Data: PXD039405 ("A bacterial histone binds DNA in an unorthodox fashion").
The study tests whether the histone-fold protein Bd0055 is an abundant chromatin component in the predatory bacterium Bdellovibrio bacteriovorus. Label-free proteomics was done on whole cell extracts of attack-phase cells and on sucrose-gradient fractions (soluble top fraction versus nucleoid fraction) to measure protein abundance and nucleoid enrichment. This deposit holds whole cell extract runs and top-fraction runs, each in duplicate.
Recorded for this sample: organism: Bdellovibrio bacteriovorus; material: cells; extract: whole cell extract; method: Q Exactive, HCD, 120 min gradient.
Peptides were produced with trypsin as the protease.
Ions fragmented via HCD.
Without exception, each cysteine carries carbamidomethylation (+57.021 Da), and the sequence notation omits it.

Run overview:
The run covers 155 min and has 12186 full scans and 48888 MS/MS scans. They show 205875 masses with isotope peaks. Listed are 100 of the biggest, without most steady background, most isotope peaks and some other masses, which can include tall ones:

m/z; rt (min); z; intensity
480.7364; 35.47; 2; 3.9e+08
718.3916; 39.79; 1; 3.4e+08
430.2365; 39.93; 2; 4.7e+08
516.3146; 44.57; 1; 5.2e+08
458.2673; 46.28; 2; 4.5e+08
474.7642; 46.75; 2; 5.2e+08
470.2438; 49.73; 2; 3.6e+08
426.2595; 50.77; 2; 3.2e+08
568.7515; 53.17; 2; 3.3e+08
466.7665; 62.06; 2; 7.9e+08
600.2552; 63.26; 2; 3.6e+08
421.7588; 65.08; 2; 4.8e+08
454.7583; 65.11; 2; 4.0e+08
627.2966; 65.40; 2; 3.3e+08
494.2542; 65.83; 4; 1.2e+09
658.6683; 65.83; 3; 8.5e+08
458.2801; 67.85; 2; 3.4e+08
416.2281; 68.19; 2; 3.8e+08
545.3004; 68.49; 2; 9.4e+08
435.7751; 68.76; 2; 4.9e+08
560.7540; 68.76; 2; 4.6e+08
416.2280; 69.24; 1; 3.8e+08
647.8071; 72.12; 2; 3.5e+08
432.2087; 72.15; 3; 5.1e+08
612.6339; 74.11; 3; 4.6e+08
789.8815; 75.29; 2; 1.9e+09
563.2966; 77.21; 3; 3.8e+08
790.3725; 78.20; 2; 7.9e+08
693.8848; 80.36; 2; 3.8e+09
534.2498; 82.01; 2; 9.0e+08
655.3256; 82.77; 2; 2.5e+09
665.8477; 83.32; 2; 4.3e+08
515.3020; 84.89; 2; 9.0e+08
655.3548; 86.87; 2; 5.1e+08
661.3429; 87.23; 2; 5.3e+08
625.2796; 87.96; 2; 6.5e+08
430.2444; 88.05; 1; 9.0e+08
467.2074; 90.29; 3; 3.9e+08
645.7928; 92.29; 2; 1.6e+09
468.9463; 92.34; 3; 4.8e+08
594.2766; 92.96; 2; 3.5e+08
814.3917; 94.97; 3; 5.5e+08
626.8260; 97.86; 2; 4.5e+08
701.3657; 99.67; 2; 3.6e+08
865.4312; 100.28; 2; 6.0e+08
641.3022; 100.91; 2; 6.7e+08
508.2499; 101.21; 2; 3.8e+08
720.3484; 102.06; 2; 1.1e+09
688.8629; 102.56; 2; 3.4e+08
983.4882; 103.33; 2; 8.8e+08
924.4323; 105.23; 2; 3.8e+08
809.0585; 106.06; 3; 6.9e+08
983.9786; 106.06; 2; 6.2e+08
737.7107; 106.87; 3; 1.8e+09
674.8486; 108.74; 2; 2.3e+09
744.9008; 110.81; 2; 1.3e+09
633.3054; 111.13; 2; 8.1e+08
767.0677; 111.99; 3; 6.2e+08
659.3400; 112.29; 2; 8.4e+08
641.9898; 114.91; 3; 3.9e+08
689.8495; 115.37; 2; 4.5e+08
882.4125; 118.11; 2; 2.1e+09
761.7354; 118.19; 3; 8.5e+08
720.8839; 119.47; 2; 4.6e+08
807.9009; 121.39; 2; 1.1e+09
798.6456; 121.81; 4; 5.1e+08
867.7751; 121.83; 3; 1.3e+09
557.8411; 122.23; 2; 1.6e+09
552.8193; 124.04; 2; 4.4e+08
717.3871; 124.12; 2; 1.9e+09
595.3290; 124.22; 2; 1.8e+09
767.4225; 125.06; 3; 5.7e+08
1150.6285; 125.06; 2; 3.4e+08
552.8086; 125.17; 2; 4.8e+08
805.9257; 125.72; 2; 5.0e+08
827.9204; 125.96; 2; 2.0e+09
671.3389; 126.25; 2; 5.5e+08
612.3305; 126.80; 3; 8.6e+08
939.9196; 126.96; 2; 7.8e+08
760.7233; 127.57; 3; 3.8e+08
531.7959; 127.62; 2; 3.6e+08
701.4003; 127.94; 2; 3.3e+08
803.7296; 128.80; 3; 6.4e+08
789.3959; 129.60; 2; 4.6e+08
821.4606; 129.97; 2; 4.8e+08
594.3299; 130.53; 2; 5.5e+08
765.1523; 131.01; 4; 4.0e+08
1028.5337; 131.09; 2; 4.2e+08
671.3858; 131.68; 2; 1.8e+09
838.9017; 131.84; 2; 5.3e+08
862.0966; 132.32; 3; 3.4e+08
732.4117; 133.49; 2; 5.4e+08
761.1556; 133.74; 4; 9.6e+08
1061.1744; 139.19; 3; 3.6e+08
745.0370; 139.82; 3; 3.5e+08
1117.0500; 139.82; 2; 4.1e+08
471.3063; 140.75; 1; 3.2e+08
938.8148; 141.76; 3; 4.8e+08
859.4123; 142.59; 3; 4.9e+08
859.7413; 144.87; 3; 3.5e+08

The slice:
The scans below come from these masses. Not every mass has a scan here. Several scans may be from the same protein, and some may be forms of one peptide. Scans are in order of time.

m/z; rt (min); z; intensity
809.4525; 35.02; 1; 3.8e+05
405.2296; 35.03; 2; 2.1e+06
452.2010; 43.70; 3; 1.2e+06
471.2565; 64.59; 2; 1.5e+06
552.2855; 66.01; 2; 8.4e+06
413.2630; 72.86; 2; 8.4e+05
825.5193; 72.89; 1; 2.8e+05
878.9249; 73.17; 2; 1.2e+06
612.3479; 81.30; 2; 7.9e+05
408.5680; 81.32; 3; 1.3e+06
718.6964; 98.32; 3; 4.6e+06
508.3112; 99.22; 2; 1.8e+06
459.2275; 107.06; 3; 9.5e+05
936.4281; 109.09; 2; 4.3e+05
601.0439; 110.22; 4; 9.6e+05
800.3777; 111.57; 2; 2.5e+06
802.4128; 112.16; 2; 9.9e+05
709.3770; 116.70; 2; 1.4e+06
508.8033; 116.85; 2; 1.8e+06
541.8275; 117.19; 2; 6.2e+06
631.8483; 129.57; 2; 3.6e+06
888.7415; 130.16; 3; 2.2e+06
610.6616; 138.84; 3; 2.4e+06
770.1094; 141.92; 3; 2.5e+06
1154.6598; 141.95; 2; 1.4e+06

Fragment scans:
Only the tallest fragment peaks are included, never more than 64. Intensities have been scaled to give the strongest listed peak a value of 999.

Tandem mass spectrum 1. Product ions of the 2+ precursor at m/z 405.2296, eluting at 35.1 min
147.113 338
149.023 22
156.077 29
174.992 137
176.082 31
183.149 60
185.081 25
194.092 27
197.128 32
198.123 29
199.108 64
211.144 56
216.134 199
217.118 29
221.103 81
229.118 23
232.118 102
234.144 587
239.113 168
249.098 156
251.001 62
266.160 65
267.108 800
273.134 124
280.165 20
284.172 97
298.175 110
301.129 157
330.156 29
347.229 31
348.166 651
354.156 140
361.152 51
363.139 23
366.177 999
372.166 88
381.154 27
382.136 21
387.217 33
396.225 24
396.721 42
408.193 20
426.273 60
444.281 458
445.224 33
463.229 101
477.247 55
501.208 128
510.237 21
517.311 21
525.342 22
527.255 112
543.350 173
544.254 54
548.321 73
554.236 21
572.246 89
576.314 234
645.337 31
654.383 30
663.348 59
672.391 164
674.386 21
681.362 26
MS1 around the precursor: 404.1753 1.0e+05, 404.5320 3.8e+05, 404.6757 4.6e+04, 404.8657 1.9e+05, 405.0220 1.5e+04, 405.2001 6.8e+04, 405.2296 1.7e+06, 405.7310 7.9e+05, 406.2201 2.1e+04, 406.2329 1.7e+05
Possible identities:
* HEVPLSK 0.99
From: DUF2007 domain-containing protein (Bd2782, Q6MJJ5)
Marked peaks:
- 366.177: b3
- 267.108: b2
- 348.166: b3-H2O
- 234.144: y2
- 444.281: y4
- 147.113: y1
- 576.314: b5
- 216.134: y2-H2O
- 543.350: y5
- 239.113: a2
- 672.391: y6
- 249.098: b2-H2O
- 298.175: internal-PLS
- 232.118: b4^2
- 463.229: b4
- 548.321: a5
- 426.273: y4-H2O
- 183.149: internal-PL-CO
- 663.348: b6
- 211.144: internal-PL
- 197.128: internal-VP
- 645.337: b6-H2O
- 347.229: y3
- 654.383: y6-H2O
- 217.118: y2-NH3
- 396.225: precursor-H2O^2
- 229.118: internal-EV
- 525.342: y5-H2O
- 280.165: internal-PLS-H2O
Probably co-isolated: HYAEALNEHK (3+, m/z 404.53): y2 284.172, b2 301.129, b3 372.166, b4 501.208, y4 527.255, b5 572.246

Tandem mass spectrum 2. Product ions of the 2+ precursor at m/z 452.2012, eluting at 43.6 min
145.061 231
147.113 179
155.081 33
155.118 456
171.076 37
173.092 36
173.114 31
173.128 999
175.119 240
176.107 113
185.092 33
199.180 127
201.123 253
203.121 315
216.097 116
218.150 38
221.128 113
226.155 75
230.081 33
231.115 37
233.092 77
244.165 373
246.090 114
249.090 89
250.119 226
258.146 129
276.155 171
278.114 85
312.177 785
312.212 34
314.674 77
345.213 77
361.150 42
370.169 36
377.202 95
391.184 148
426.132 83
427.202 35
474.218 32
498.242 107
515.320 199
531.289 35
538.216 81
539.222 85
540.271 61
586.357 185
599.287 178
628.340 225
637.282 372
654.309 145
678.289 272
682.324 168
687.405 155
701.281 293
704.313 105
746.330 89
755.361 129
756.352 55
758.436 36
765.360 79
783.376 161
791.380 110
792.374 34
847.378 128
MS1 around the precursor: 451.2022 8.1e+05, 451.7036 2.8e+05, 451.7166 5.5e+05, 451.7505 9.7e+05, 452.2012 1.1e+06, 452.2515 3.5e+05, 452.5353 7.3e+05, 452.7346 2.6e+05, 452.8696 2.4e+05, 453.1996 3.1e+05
Possible identities: not identified

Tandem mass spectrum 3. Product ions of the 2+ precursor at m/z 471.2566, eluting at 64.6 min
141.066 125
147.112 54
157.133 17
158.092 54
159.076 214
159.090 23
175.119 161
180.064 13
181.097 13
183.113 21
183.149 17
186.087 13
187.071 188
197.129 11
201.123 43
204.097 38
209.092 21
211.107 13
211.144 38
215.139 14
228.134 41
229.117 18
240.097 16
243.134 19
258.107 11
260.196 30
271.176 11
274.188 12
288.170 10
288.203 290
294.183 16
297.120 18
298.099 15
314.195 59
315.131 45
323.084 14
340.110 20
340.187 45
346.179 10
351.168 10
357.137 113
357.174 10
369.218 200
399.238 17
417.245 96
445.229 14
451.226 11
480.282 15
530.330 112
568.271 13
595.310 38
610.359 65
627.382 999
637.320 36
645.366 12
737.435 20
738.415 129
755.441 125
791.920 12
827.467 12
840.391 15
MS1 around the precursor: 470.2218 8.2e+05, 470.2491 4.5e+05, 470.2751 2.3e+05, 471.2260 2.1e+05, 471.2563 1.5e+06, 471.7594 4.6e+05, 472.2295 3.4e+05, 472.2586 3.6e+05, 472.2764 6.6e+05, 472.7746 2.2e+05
Possible identities:
* GEQPLELR 0.99
From: Mvk protein (mvk, Q6MMJ8)
Marked peaks:
- 627.382: y5
- 288.203: y2
- 159.076: a2
- 369.218: y6-H2O^2
- 187.071: b2
- 175.119: y1
- 738.415: y6-NH3
- 755.441: y6
- 530.330: y4
- 417.245: y3
- 610.359: y5-NH3
- 314.195: y5^2
- 158.092: y1-NH3
- 340.187: internal-PLE
- 315.131: b3
- 211.144: internal-PL
- 737.435: y6-H2O
- 243.134: internal-LE
- 297.120: b3-H2O
- 399.238: y3-H2O
- 183.149: internal-PL-CO
- 240.097: internal-EQ-H2O
- 215.139: internal-LE-CO
- 271.176: y2-NH3
- 258.107: internal-EQ

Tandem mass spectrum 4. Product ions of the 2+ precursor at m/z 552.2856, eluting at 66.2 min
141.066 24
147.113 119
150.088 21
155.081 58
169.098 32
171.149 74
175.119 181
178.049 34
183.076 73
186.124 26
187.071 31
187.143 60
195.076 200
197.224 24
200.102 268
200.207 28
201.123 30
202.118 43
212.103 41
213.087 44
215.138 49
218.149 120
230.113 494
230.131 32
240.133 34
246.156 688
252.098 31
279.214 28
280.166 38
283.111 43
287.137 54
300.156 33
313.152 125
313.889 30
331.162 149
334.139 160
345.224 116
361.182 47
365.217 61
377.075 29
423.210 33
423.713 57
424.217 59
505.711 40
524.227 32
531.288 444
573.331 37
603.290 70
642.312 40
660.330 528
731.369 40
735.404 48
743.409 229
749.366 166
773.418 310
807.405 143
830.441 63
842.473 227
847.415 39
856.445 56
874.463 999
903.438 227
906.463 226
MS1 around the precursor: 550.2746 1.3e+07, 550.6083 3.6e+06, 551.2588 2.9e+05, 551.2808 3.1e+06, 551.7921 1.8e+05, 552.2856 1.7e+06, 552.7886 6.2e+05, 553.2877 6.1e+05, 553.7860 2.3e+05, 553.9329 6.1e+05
Possible identities:
* TQTLEGLDAR 0.90
From: Putative siderophore biosynthesis protein IucC (iucC, Q6MMQ2)
Marked peaks:
- 874.463: y8
- 246.156: y2
- 660.330: y6
- 230.113: b2
- 531.288: y5
- 773.418: y7
- 175.119: y1
- 331.162: b3
- 313.152: b3-H2O
- 187.143: internal-TL-CO
- 856.445: y8-H2O
- 215.138: internal-TL
- 361.182: y3
- 213.087: b2-NH3
- 202.118: a2
- 212.103: b2-H2O
- 300.156: internal-LEG
- 187.071: internal-EG

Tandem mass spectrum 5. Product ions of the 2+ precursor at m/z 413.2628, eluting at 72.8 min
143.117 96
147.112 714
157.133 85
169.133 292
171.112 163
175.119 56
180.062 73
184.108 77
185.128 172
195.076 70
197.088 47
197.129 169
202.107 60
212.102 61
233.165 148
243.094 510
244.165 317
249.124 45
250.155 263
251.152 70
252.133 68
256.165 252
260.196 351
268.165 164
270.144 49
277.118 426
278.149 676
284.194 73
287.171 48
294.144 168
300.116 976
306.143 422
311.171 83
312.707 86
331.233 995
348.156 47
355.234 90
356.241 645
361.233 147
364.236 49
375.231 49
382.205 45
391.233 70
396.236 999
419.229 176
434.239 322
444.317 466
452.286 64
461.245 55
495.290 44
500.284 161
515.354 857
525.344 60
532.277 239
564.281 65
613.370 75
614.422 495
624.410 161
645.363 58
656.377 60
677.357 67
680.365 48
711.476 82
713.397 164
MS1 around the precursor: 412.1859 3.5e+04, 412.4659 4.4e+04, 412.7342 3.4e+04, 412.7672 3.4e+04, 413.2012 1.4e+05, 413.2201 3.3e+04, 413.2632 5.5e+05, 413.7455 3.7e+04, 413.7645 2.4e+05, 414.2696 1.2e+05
Possible identities:
* NPVALALK 0.99
From: Putative siderophore biosynthesis protein IucC (iucC, Q6MMQ2)
Marked peaks:
- 331.233: y3
- 515.354: y5
- 147.112: y1
- 356.241: y7^2
- 614.422: y6
- 444.317: y4
- 260.196: y2
- 256.165: internal-ALA
- 294.144: b3-NH3
- 268.165: internal-PVA
- 355.234: internal-VALA
- 311.171: b3
- 711.476: y7
- 184.108: a2
- 284.194: internal-VAL
- 195.076: b2-NH3
- 452.286: internal-PVALA
- 212.102: b2
- 382.205: b4
- 495.290: b5

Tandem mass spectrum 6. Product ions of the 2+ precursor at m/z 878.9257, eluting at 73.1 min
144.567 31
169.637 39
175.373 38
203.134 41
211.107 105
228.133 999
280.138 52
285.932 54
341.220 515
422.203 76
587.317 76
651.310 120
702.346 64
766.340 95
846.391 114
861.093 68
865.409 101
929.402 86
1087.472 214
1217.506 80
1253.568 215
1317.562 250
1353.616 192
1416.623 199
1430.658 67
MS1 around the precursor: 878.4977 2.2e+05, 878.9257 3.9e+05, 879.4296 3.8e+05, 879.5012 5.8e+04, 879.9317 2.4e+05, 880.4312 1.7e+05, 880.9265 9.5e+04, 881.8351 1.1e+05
Possible identities:
* VQIVTESAYDTQGM[Oxidation]AK 0.99
From: DUF2007 domain-containing protein (Bd2782, Q6MJJ5)
Marked peaks:
- 228.133: b2
- 341.220: b3
- 1317.562: y12
- 1253.568: y12-CH4SO
- 1087.472: y10
- 1416.623: y13
- 651.310: y6
- 211.107: b2-NH3
- 865.409: y8-CH4SO
- 766.340: y7
- 929.402: y8
- 587.317: y6-CH4SO
- 422.203: y4
- 702.346: y7-CH4SO

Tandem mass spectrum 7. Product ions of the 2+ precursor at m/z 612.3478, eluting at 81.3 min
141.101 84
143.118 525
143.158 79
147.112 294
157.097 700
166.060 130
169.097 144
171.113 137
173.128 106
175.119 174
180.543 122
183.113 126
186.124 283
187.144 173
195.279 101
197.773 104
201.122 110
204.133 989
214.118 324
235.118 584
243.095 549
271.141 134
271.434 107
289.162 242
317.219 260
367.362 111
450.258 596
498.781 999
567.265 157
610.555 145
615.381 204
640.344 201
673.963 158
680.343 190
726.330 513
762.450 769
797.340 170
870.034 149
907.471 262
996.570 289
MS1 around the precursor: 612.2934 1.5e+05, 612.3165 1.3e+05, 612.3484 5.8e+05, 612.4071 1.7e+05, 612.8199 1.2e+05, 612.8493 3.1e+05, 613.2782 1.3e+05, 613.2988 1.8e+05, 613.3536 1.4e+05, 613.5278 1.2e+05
Possible identities:
* GVAPHFGQLLGK 0.99
From: DUF2007 domain-containing protein (Bd2782, Q6MJJ5)
Marked peaks:
- 498.781: y9^2
- 204.133: y2
- 762.450: y7
- 157.097: b2
- 450.258: y8^2
- 235.118: internal-PH
- 143.118: internal-VA-CO
- 147.112: y1
- 996.570: y9
- 186.124: y2-H2O
- 907.471: b9
- 317.219: y3
- 615.381: y6
- 567.265: internal-PHFGQ
- 169.097: internal-AP
- 171.113: internal-VA
- 141.101: internal-AP-CO

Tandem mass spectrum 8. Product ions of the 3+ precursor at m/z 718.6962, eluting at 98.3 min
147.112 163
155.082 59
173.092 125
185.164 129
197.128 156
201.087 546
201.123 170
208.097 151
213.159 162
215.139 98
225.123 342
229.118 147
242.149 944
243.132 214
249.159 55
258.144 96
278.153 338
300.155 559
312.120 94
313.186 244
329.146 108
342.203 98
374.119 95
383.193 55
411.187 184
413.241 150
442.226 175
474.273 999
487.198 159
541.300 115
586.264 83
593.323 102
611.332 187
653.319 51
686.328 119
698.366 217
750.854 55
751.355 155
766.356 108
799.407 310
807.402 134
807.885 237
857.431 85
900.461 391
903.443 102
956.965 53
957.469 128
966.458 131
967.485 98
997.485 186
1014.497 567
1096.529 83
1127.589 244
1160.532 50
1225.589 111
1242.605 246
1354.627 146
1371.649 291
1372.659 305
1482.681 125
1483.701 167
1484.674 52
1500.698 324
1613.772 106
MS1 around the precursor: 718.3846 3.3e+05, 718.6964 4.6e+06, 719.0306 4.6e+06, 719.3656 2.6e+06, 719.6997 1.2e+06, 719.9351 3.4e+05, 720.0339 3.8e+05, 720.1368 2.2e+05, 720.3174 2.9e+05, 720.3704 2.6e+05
Possible identities:
* LQAEVLEEDLNTTSHPVMK 0.99
From: histidine kinase (Bd3450, Q6MHT8)
Marked peaks:
- 474.273: y4
- 242.149: b2
- 1014.497: y9
- 300.155: internal-AEV
- 201.087: internal-AE
- 900.461: y8
- 225.123: b2-NH3
- 278.153: y2
- 1500.698: y13
- 799.407: y7
- 1372.659: y12 13C
- 1371.649: y12
- 1242.605: y11
- 313.186: b3
- 1127.589: y10
- 698.366: y6
- 243.132: internal-LE
- 611.332: y5
- 997.485: y9-NH3
- 442.226: b4
- 201.123: internal-EV-CO
- 147.112: y1
- 213.159: internal-VL
- 197.128: internal-PV
- 413.241: internal-AEVL
- 229.118: internal-EV
- 1354.627: y12-NH3
- 807.402: y14^2
- 185.164: internal-VL-CO
- 1482.681: y13-H2O
- 173.092: internal-AE-CO
- 686.328: y12^2
- 541.300: b5
- 1225.589: y11-NH3
- 329.146: internal-QAE
- 1613.772: y14
- 215.139: internal-LE-CO
- 342.203: internal-EVL
- 374.119: internal-EED
- 750.854: y13^2
- 956.965: y17^2

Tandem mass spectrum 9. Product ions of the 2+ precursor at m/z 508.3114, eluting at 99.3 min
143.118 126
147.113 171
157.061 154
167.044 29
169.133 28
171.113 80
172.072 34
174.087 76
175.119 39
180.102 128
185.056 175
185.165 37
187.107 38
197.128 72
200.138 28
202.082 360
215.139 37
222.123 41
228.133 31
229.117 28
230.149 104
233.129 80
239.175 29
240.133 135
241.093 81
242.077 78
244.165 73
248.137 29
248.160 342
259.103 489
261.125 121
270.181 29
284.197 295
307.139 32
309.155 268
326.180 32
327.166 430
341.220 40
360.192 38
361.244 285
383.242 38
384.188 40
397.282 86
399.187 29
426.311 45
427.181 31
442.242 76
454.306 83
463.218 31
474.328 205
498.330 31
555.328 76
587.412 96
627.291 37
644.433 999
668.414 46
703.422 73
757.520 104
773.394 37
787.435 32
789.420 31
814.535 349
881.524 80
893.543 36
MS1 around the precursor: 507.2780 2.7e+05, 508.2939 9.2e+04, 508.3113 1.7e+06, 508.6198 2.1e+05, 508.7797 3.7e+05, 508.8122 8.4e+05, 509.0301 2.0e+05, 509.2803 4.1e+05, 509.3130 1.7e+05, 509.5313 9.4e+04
Possible identities:
* SNGIGLLLTK 0.99
From: histidine kinase (Bd3450, Q6MHT8)
Marked peaks:
- 644.433: y6
- 259.103: b3
- 202.082: b2
- 814.535: y8
- 248.160: y2
- 284.197: internal-IGL
- 361.244: y3
- 474.328: y4
- 185.056: b2-NH3
- 147.113: y1
- 143.118: internal-GI-CO
- 757.520: y7
- 230.149: y2-H2O
- 587.412: y5
- 397.282: internal-IGLL
- 241.093: b3-H2O
- 171.113: internal-GI
- 242.077: b3-NH3
- 174.087: a2
- 197.128: internal-LT-H2O
- 341.220: internal-GIGL
- 215.139: internal-LT
- 172.072: internal-NG
- 228.133: internal-GIG

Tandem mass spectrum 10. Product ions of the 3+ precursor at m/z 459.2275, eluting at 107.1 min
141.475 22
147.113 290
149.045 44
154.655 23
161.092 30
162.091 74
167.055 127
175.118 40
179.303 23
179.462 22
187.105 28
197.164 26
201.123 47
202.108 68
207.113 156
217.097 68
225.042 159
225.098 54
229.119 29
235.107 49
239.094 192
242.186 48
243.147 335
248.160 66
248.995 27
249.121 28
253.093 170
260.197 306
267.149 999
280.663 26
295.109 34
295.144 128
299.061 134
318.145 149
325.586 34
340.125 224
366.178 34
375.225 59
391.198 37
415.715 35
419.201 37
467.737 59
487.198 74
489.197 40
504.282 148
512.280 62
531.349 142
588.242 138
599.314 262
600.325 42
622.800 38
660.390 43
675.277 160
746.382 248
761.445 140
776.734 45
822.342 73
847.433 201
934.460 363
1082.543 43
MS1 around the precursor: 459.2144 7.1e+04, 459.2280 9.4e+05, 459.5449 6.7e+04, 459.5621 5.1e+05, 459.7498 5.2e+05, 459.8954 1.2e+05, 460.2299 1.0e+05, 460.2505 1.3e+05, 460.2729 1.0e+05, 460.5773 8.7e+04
Possible identities:
* FFFSTFSHDIK 0.99
From: histidine kinase (Bd3450, Q6MHT8)
Marked peaks:
- 267.149: a2
- 934.460: y8
- 260.197: y2
- 147.113: y1
- 599.314: y5
- 746.382: y6
- 340.125: internal-SHD
- 847.433: y7
- 253.093: internal-HD
- 207.113: internal-FS-CO
- 295.144: b2
- 217.097: internal-FS-H2O
- 512.280: y4
- 375.225: y3
- 467.737: y8^2
- 225.098: internal-SH
- 235.107: internal-FS
- 242.186: y2-H2O
- 201.123: internal-DI-CO
- 366.178: internal-HDI
- 229.119: internal-DI
- 249.121: internal-TF

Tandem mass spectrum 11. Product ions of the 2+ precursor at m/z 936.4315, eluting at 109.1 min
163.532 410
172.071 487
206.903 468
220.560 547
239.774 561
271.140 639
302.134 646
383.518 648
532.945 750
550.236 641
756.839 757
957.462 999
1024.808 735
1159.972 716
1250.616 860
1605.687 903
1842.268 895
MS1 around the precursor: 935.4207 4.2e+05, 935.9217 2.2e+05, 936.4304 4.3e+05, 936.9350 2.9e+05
Possible identities:
* NGVTAESAGQFFIDCQK 0.65
From: Putative siderophore biosynthesis protein IucC (iucC, Q6MMQ2), if the peptide is right
Marked peaks:
- 957.462: y7
- 302.134: internal-TAE
- 550.236: y4
- 271.140: b3
- 172.071: b2

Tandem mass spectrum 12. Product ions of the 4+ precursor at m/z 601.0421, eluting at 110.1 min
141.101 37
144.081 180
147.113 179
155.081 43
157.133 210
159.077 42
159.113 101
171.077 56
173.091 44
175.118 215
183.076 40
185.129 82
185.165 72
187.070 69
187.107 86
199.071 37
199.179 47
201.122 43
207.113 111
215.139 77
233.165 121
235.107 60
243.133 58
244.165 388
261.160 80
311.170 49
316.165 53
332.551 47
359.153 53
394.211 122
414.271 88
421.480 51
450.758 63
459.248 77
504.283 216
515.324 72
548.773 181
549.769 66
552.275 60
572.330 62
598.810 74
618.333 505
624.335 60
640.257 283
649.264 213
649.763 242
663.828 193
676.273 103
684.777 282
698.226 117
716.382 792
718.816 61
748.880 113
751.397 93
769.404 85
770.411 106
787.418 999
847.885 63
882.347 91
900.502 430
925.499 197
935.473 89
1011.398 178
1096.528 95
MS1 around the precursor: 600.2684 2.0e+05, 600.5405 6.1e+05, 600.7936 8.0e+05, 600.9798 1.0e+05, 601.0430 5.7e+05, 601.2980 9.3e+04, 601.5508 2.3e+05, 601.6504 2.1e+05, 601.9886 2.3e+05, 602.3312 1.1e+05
Possible identities:
* QSSDCHLAEGETAIIAGSLFHR selected as M+2 0.90
From: Putative siderophore biosynthesis protein IucC (iucC, Q6MMQ2)
Marked peaks:
- 787.418: y7
- 716.382: y6
- 900.502: y8
- 684.777: b13-H2O^2
- 649.763: b12-H2O^2 13C
- 175.118: y1
- 649.264: b12-H2O^2
- 157.133: internal-LA-CO
- 394.211: y7^2
- 233.165: internal-LF-CO
- 698.226: b6-NH3
- 770.411: y7-H2O 13C
- 882.347: b8-NH3
- 769.404: y7-H2O
- 185.129: internal-LA
- 261.160: internal-LF
- 459.248: y3
- 187.070: internal-EG
- 450.758: y8^2
- 572.330: y4
- 359.153: internal-GETA
- 173.091: internal-TA
- 201.122: internal-SL
- 155.081: internal-TA-H2O
- 159.077: internal-EG-CO
- 199.071: b2-NH3

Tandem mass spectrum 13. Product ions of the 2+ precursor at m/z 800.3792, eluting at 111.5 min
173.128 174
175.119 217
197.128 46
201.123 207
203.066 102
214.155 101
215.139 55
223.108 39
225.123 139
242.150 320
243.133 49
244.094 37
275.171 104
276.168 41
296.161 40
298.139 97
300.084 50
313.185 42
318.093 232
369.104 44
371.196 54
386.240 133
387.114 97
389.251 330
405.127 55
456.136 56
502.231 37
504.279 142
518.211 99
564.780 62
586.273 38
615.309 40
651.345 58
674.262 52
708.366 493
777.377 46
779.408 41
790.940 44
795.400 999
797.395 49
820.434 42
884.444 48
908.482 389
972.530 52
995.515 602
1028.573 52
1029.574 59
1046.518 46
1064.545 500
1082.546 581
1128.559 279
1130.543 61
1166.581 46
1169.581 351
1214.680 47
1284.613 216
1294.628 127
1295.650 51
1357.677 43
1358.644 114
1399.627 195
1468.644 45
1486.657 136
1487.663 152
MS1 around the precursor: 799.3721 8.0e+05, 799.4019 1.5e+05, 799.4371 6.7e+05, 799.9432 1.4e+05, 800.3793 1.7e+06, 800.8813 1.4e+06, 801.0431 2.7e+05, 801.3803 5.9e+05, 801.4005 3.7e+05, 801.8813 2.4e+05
Possible identities:
* LSDDSSSLSGFDLTR 0.99
From: Putative siderophore biosynthesis protein IucC (iucC, Q6MMQ2)
Marked peaks:
- 795.400: y7
- 995.515: y9
- 1082.546: y10
- 1064.545: y10-H2O
- 708.366: y6
- 908.482: y8
- 1169.581: y11
- 389.251: y3
- 318.093: internal-SDD
- 175.119: y1
- 1284.613: y12
- 201.123: b2
- 1399.627: y13
- 173.128: a2
- 1487.663: y14 13C
- 504.279: y4
- 1486.657: y14
- 203.066: internal-SD
- 518.211: b5
- 298.139: b3-H2O
- 651.345: y5
- 405.127: internal-SDDS
- 215.139: internal-LT
- 674.262: b7-H2O
- 300.084: internal-SDD-H2O
- 197.128: internal-LT-H2O
- 1468.644: y14-H2O
- 276.168: y2

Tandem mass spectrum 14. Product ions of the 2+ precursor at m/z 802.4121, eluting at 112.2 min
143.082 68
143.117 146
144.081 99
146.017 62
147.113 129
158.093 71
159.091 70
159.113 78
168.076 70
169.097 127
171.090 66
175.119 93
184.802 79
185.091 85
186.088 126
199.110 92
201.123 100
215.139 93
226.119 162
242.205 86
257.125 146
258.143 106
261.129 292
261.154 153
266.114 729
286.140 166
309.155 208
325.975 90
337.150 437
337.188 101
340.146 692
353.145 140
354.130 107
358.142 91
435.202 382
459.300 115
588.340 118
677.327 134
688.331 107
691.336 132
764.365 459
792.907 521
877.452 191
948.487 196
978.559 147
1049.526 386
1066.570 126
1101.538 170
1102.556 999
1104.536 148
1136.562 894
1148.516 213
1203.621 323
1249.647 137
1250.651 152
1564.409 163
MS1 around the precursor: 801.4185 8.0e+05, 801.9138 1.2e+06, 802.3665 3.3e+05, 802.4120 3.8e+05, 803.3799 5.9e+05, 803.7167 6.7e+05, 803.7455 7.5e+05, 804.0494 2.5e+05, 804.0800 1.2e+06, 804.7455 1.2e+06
Possible identities:
* QGPALSTALSELCQK selected as M+1 0.99
From: Putative siderophore biosynthesis protein IucC (iucC, Q6MMQ2)
Marked peaks:
- 1136.562: y10
- 266.114: b3-NH3
- 792.907: precursor-H2O^2
- 764.365: y6
- 337.150: b4-NH3
- 1049.526: y9
- 435.202: y3
- 948.487: y8
- 877.452: y7
- 226.119: internal-GPA
- 1250.651: y11 13C
- 1249.647: y11
- 677.327: y5
- 147.113: y1
- 169.097: internal-PA
- 186.088: b2
- 258.143: y2-NH3
- 201.123: internal-LS
- 158.093: a2
- 168.076: b2-H2O

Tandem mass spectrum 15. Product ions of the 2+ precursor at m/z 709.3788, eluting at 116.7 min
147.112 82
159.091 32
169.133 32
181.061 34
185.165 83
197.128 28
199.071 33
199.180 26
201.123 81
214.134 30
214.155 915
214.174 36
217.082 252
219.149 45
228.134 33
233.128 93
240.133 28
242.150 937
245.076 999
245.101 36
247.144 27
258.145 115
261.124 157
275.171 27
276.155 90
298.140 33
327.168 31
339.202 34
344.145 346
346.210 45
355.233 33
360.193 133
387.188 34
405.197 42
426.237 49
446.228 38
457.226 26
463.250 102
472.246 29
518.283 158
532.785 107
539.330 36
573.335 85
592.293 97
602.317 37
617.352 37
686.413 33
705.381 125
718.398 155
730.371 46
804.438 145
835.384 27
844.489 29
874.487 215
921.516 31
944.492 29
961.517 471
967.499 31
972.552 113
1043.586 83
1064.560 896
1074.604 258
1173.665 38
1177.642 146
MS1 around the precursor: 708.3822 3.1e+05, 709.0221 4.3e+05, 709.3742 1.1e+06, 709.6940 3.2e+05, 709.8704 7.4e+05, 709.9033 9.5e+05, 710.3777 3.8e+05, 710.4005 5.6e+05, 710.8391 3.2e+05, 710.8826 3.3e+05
Possible identities:
* DEVLSGVTVLEEK 0.90
From: Putative siderophore biosynthesis protein IucC (iucC, Q6MMQ2)
Marked peaks:
- 245.076: b2
- 961.517: y9
- 344.145: b3
- 1074.604: y10
- 217.082: a2
- 874.487: y8
- 518.283: y4
- 718.398: y6
- 258.145: y2-H2O
- 276.155: y2
- 147.112: y1
- 405.197: y3
- 1173.665: y11
- 617.352: y5
- 387.188: y3-H2O
- 944.492: y9-NH3
- 457.226: b4

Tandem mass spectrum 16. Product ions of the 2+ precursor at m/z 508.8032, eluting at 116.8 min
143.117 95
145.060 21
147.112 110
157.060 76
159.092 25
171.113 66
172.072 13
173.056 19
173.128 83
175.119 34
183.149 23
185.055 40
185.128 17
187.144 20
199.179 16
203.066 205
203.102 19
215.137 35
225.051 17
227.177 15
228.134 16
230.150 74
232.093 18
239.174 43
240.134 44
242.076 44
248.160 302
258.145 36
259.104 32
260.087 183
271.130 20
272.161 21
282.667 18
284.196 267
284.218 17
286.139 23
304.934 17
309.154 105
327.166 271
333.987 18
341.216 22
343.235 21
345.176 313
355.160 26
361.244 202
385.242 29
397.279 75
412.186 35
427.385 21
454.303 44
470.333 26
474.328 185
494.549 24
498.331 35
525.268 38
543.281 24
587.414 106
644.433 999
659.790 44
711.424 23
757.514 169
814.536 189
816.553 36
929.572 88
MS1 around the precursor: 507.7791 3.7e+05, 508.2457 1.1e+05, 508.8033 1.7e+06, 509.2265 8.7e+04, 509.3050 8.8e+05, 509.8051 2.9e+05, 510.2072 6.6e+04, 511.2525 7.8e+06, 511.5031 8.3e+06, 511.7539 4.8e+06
Against scan 9, the neutral mass is about 0.98 Da heavier. Shared peaks include scan 9's y1, y2, y3, y4, y5, y6, y7 and y8. Moved by the same mass: that scan's b2 to 203.066, b3 to 260.087.
Possible identities:
* SN[Deamidated]GIGLLLTK 0.99
From: histidine kinase (Bd3450, Q6MHT8)
Marked peaks:
- 644.433: y6
- 248.160: y2
- 284.196: internal-IGL
- 203.066: b2
- 361.244: y3
- 814.536: y8
- 474.328: y4
- 260.087: b3
- 757.514: y7
- 147.112: y1
- 587.414: y5
- 143.117: internal-GI-CO
- 929.572: y9
- 397.279: internal-IGLL
- 230.150: y2-H2O
- 171.113: internal-GI
- 242.076: b3-H2O
- 185.055: b2-H2O
- 525.268: b6-H2O
- 412.186: b5-H2O
- 215.137: internal-LT
- 355.160: b4-H2O
- 543.281: b6
- 286.139: internal-N[Deamidated]GI
- 341.216: internal-GIGL
- 145.060: internal-N[Deamidated]G-CO
- 343.235: y3-H2O
- 187.144: internal-LT-CO
- 173.056: internal-N[Deamidated]G
- 232.093: a3
- 199.179: internal-LL-CO
- 228.134: internal-GIG
- 227.177: internal-LL

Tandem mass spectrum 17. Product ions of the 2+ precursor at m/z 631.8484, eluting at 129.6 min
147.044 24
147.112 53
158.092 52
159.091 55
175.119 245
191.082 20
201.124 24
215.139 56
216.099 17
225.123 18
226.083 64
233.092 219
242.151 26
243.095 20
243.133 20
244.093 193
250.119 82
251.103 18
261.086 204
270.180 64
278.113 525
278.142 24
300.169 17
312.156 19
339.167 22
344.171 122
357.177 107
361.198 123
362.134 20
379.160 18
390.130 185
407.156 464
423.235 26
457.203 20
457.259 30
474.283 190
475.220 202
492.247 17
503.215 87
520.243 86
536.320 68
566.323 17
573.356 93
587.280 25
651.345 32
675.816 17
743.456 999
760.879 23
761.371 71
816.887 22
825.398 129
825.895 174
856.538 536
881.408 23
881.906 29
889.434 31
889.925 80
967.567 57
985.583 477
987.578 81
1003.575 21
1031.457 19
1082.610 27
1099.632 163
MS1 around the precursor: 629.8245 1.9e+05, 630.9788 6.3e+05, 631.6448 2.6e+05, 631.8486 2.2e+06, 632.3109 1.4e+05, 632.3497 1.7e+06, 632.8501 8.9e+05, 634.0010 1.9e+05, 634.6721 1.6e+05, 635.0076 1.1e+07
Possible identities:
* YNELLGVLWR 0.99
From: Putative siderophore biosynthesis protein IucC (iucC, Q6MMQ2)
Marked peaks:
- 743.456: y6
- 856.538: y7
- 278.113: b2
- 985.583: y8
- 407.156: b3
- 175.119: y1
- 261.086: b2-NH3
- 244.093: internal-NE
- 474.283: y3
- 390.130: b3-NH3
- 1099.632: y9
- 361.198: y2
- 344.171: y2-NH3
- 357.177: internal-NEL
- 573.356: y4
- 503.215: b4-NH3
- 520.243: b4
- 250.119: a2
- 270.180: internal-LGV
- 226.083: internal-NE-H2O
- 967.567: y8-H2O
- 215.139: internal-EL-CO
- 159.091: Imm-W
- 158.092: y1-NH3
- 457.259: y3-NH3
- 339.167: internal-NEL-H2O
- 243.133: internal-EL
- 225.123: internal-EL-H2O
- 379.160: a3
- 216.099: internal-NE-CO
- 300.169: internal-LW
- 492.247: a4

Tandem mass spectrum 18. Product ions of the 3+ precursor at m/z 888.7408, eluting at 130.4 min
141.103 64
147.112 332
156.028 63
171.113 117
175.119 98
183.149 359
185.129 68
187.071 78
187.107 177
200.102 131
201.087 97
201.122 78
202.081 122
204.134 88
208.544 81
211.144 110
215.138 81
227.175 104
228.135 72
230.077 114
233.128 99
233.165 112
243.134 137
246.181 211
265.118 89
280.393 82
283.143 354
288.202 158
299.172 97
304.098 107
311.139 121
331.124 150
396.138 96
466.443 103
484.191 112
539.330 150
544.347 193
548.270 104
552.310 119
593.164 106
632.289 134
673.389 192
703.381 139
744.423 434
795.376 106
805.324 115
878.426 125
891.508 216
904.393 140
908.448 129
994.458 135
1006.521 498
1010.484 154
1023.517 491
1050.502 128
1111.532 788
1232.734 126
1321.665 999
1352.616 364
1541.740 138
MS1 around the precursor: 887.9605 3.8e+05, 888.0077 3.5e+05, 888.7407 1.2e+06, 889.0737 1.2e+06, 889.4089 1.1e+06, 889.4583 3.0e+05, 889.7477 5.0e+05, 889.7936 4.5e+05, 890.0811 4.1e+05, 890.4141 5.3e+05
Possible identities:
* SQQNSNYVFLMDCADFAEAQVVK 0.90
From: DUF2007 domain-containing protein (Bd2782, Q6MJJ5)
Marked peaks:
- 1006.521: y9
- 744.423: y7
- 1352.616: y12
- 147.112: y1
- 246.181: y2
- 544.347: y5
- 673.389: y6
- 299.172: internal-AQV

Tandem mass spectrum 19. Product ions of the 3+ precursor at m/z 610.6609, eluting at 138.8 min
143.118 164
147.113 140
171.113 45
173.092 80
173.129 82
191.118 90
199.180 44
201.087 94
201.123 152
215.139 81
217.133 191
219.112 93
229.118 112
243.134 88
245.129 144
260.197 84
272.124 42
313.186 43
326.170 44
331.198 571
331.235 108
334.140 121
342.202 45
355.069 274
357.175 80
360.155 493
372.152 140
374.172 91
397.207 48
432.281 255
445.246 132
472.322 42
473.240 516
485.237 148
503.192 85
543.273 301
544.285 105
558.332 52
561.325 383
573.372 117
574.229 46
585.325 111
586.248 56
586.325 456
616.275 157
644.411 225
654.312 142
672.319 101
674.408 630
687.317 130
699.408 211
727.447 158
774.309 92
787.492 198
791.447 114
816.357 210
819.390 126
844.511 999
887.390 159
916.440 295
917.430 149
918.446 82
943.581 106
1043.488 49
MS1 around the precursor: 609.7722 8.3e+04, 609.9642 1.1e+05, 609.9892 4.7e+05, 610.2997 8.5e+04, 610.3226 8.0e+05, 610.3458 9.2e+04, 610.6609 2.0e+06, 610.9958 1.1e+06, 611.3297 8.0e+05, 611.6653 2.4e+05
Possible identities:
* IDQQMAEAVGILETALK 0.99
From: Mvk protein (mvk, Q6MMJ8)
Marked peaks:
- 844.511: y8
- 674.408: y6
- 561.325: y5
- 432.281: y4
- 816.357: b7
- 787.492: y7
- 887.390: b8
- 616.275: b5
- 201.123: a2
- 485.237: b4
- 372.152: internal-DQQ
- 147.113: y1
- 687.317: b6
- 229.118: b2
- 331.235: y3
- 943.581: y9
- 503.192: internal-DQQM
- 260.197: y2
- 357.175: b3
- 1043.488: b10
- 272.124: internal-AEA
Probably co-isolated: FADILANMYM[Oxidation]ATAILR (3+, m/z 610.65): b2 219.112, b3 334.140, y4 472.322, y5 573.372, y6 644.411, y7 791.447

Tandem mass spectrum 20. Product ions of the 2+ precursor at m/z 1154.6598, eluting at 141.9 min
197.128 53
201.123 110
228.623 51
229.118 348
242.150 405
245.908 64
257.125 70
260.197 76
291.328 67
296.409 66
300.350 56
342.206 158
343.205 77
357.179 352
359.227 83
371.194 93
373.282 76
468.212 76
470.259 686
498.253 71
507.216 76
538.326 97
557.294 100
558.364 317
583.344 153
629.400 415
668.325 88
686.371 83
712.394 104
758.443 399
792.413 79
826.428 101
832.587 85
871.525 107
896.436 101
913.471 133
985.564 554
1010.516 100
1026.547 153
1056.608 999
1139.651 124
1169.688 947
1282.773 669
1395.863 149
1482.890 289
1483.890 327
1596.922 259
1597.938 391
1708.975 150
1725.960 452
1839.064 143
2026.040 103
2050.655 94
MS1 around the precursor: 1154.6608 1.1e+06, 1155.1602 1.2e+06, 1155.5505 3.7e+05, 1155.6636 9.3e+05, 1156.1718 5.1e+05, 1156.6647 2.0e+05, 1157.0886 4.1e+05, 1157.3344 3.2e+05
Possible identities:
* LDLQLENSLLLANLEAGQLLK 0.99
From: histidine kinase (Bd3450, Q6MHT8)
Marked peaks:
- 1056.608: y10
- 1169.688: y11
- 470.259: b4
- 1282.773: y12
- 985.564: y9
- 1725.960: y16
- 629.400: y6
- 242.150: internal-LQ
- 758.443: y7
- 1597.938: y15 13C
- 357.179: internal-DLQ
- 229.118: b2
- 1483.890: y14 13C
- 558.364: y5
- 1482.890: y14
- 1596.922: y15
- 342.206: b3
- 583.344: b5
- 1026.547: b9
- 1708.975: y16-NH3
- 1395.863: y13
- 1839.064: y17
- 913.471: b8
- 1139.651: b10
- 201.123: a2
- 871.525: y8
- 712.394: b6
- 896.436: b8-NH3
- 826.428: b7
- 371.194: internal-QLE
- 260.197: y2
- 373.282: y3
- 257.125: internal-AGQ

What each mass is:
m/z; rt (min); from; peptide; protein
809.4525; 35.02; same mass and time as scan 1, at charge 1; HEVPLSK; DUF2007 domain-containing protein (Q6MJJ5)
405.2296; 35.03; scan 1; HEVPLSK; DUF2007 domain-containing protein (Q6MJJ5)
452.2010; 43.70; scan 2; unknown; -
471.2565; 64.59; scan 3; GEQPLELR; mvk
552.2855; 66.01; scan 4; TQTLEGLDAR; iucC
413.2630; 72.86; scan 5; NPVALALK; iucC
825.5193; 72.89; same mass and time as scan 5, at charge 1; NPVALALK; iucC
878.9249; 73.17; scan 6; VQIVTESAYDTQGM[Oxidation]AK; DUF2007 domain-containing protein (Q6MJJ5)
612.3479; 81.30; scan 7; GVAPHFGQLLGK; DUF2007 domain-containing protein (Q6MJJ5)
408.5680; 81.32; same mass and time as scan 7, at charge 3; GVAPHFGQLLGK; DUF2007 domain-containing protein (Q6MJJ5)
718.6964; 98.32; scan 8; LQAEVLEEDLNTTSHPVMK; histidine kinase (Q6MHT8)
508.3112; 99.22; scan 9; SNGIGLLLTK; histidine kinase (Q6MHT8)
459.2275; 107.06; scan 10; FFFSTFSHDIK; histidine kinase (Q6MHT8)
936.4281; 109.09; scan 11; NGVTAESAGQFFIDCQK (uncertain); iucC, if the peptide is right
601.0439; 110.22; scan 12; QSSDCHLAEGETAIIAGSLFHR selected as M+2; iucC
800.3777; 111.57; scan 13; LSDDSSSLSGFDLTR; iucC
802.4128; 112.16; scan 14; QGPALSTALSELCQK selected as M+1; iucC
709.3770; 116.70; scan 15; DEVLSGVTVLEEK; iucC
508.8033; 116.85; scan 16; SN[Deamidated]GIGLLLTK; histidine kinase (Q6MHT8)
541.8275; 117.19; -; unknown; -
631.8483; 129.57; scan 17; YNELLGVLWR; iucC
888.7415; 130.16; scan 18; SQQNSNYVFLMDCADFAEAQVVK; DUF2007 domain-containing protein (Q6MJJ5)
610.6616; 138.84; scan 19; IDQQMAEAVGILETALK; mvk
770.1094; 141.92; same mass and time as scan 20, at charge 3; LDLQLENSLLLANLEAGQLLK; histidine kinase (Q6MHT8)
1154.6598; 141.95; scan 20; LDLQLENSLLLANLEAGQLLK; histidine kinase (Q6MHT8)

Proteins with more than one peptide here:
- Scans 1, 6, 7 and 18: 4 peptides of DUF2007 domain-containing protein (Bd2782, Q6MJJ5). These scans cover residues 2-24, 43-54, 79-94 and 125-131 of its 163 residues.
- Scans 3 and 19: 2 peptides of Mvk protein (mvk, Q6MMJ8). These scans cover residues 44-51 and 203-219 of its 295 residues.
- Scans 4, 5, 12, 13, 14, 15 and 17: 7 peptides of Putative siderophore biosynthesis protein IucC (iucC, Q6MMQ2). These scans cover residues 183-192, 302-329, 349-380, 455-469 and 571-578 of its 582 residues. Scan 11 may belong here too.
- Scans 8, 9, 10, 16 and 20: 4 peptides of histidine kinase (Bd3450, Q6MHT8). These scans cover residues 88-98, 106-124, 133-153 and 251-260 of its 291 residues.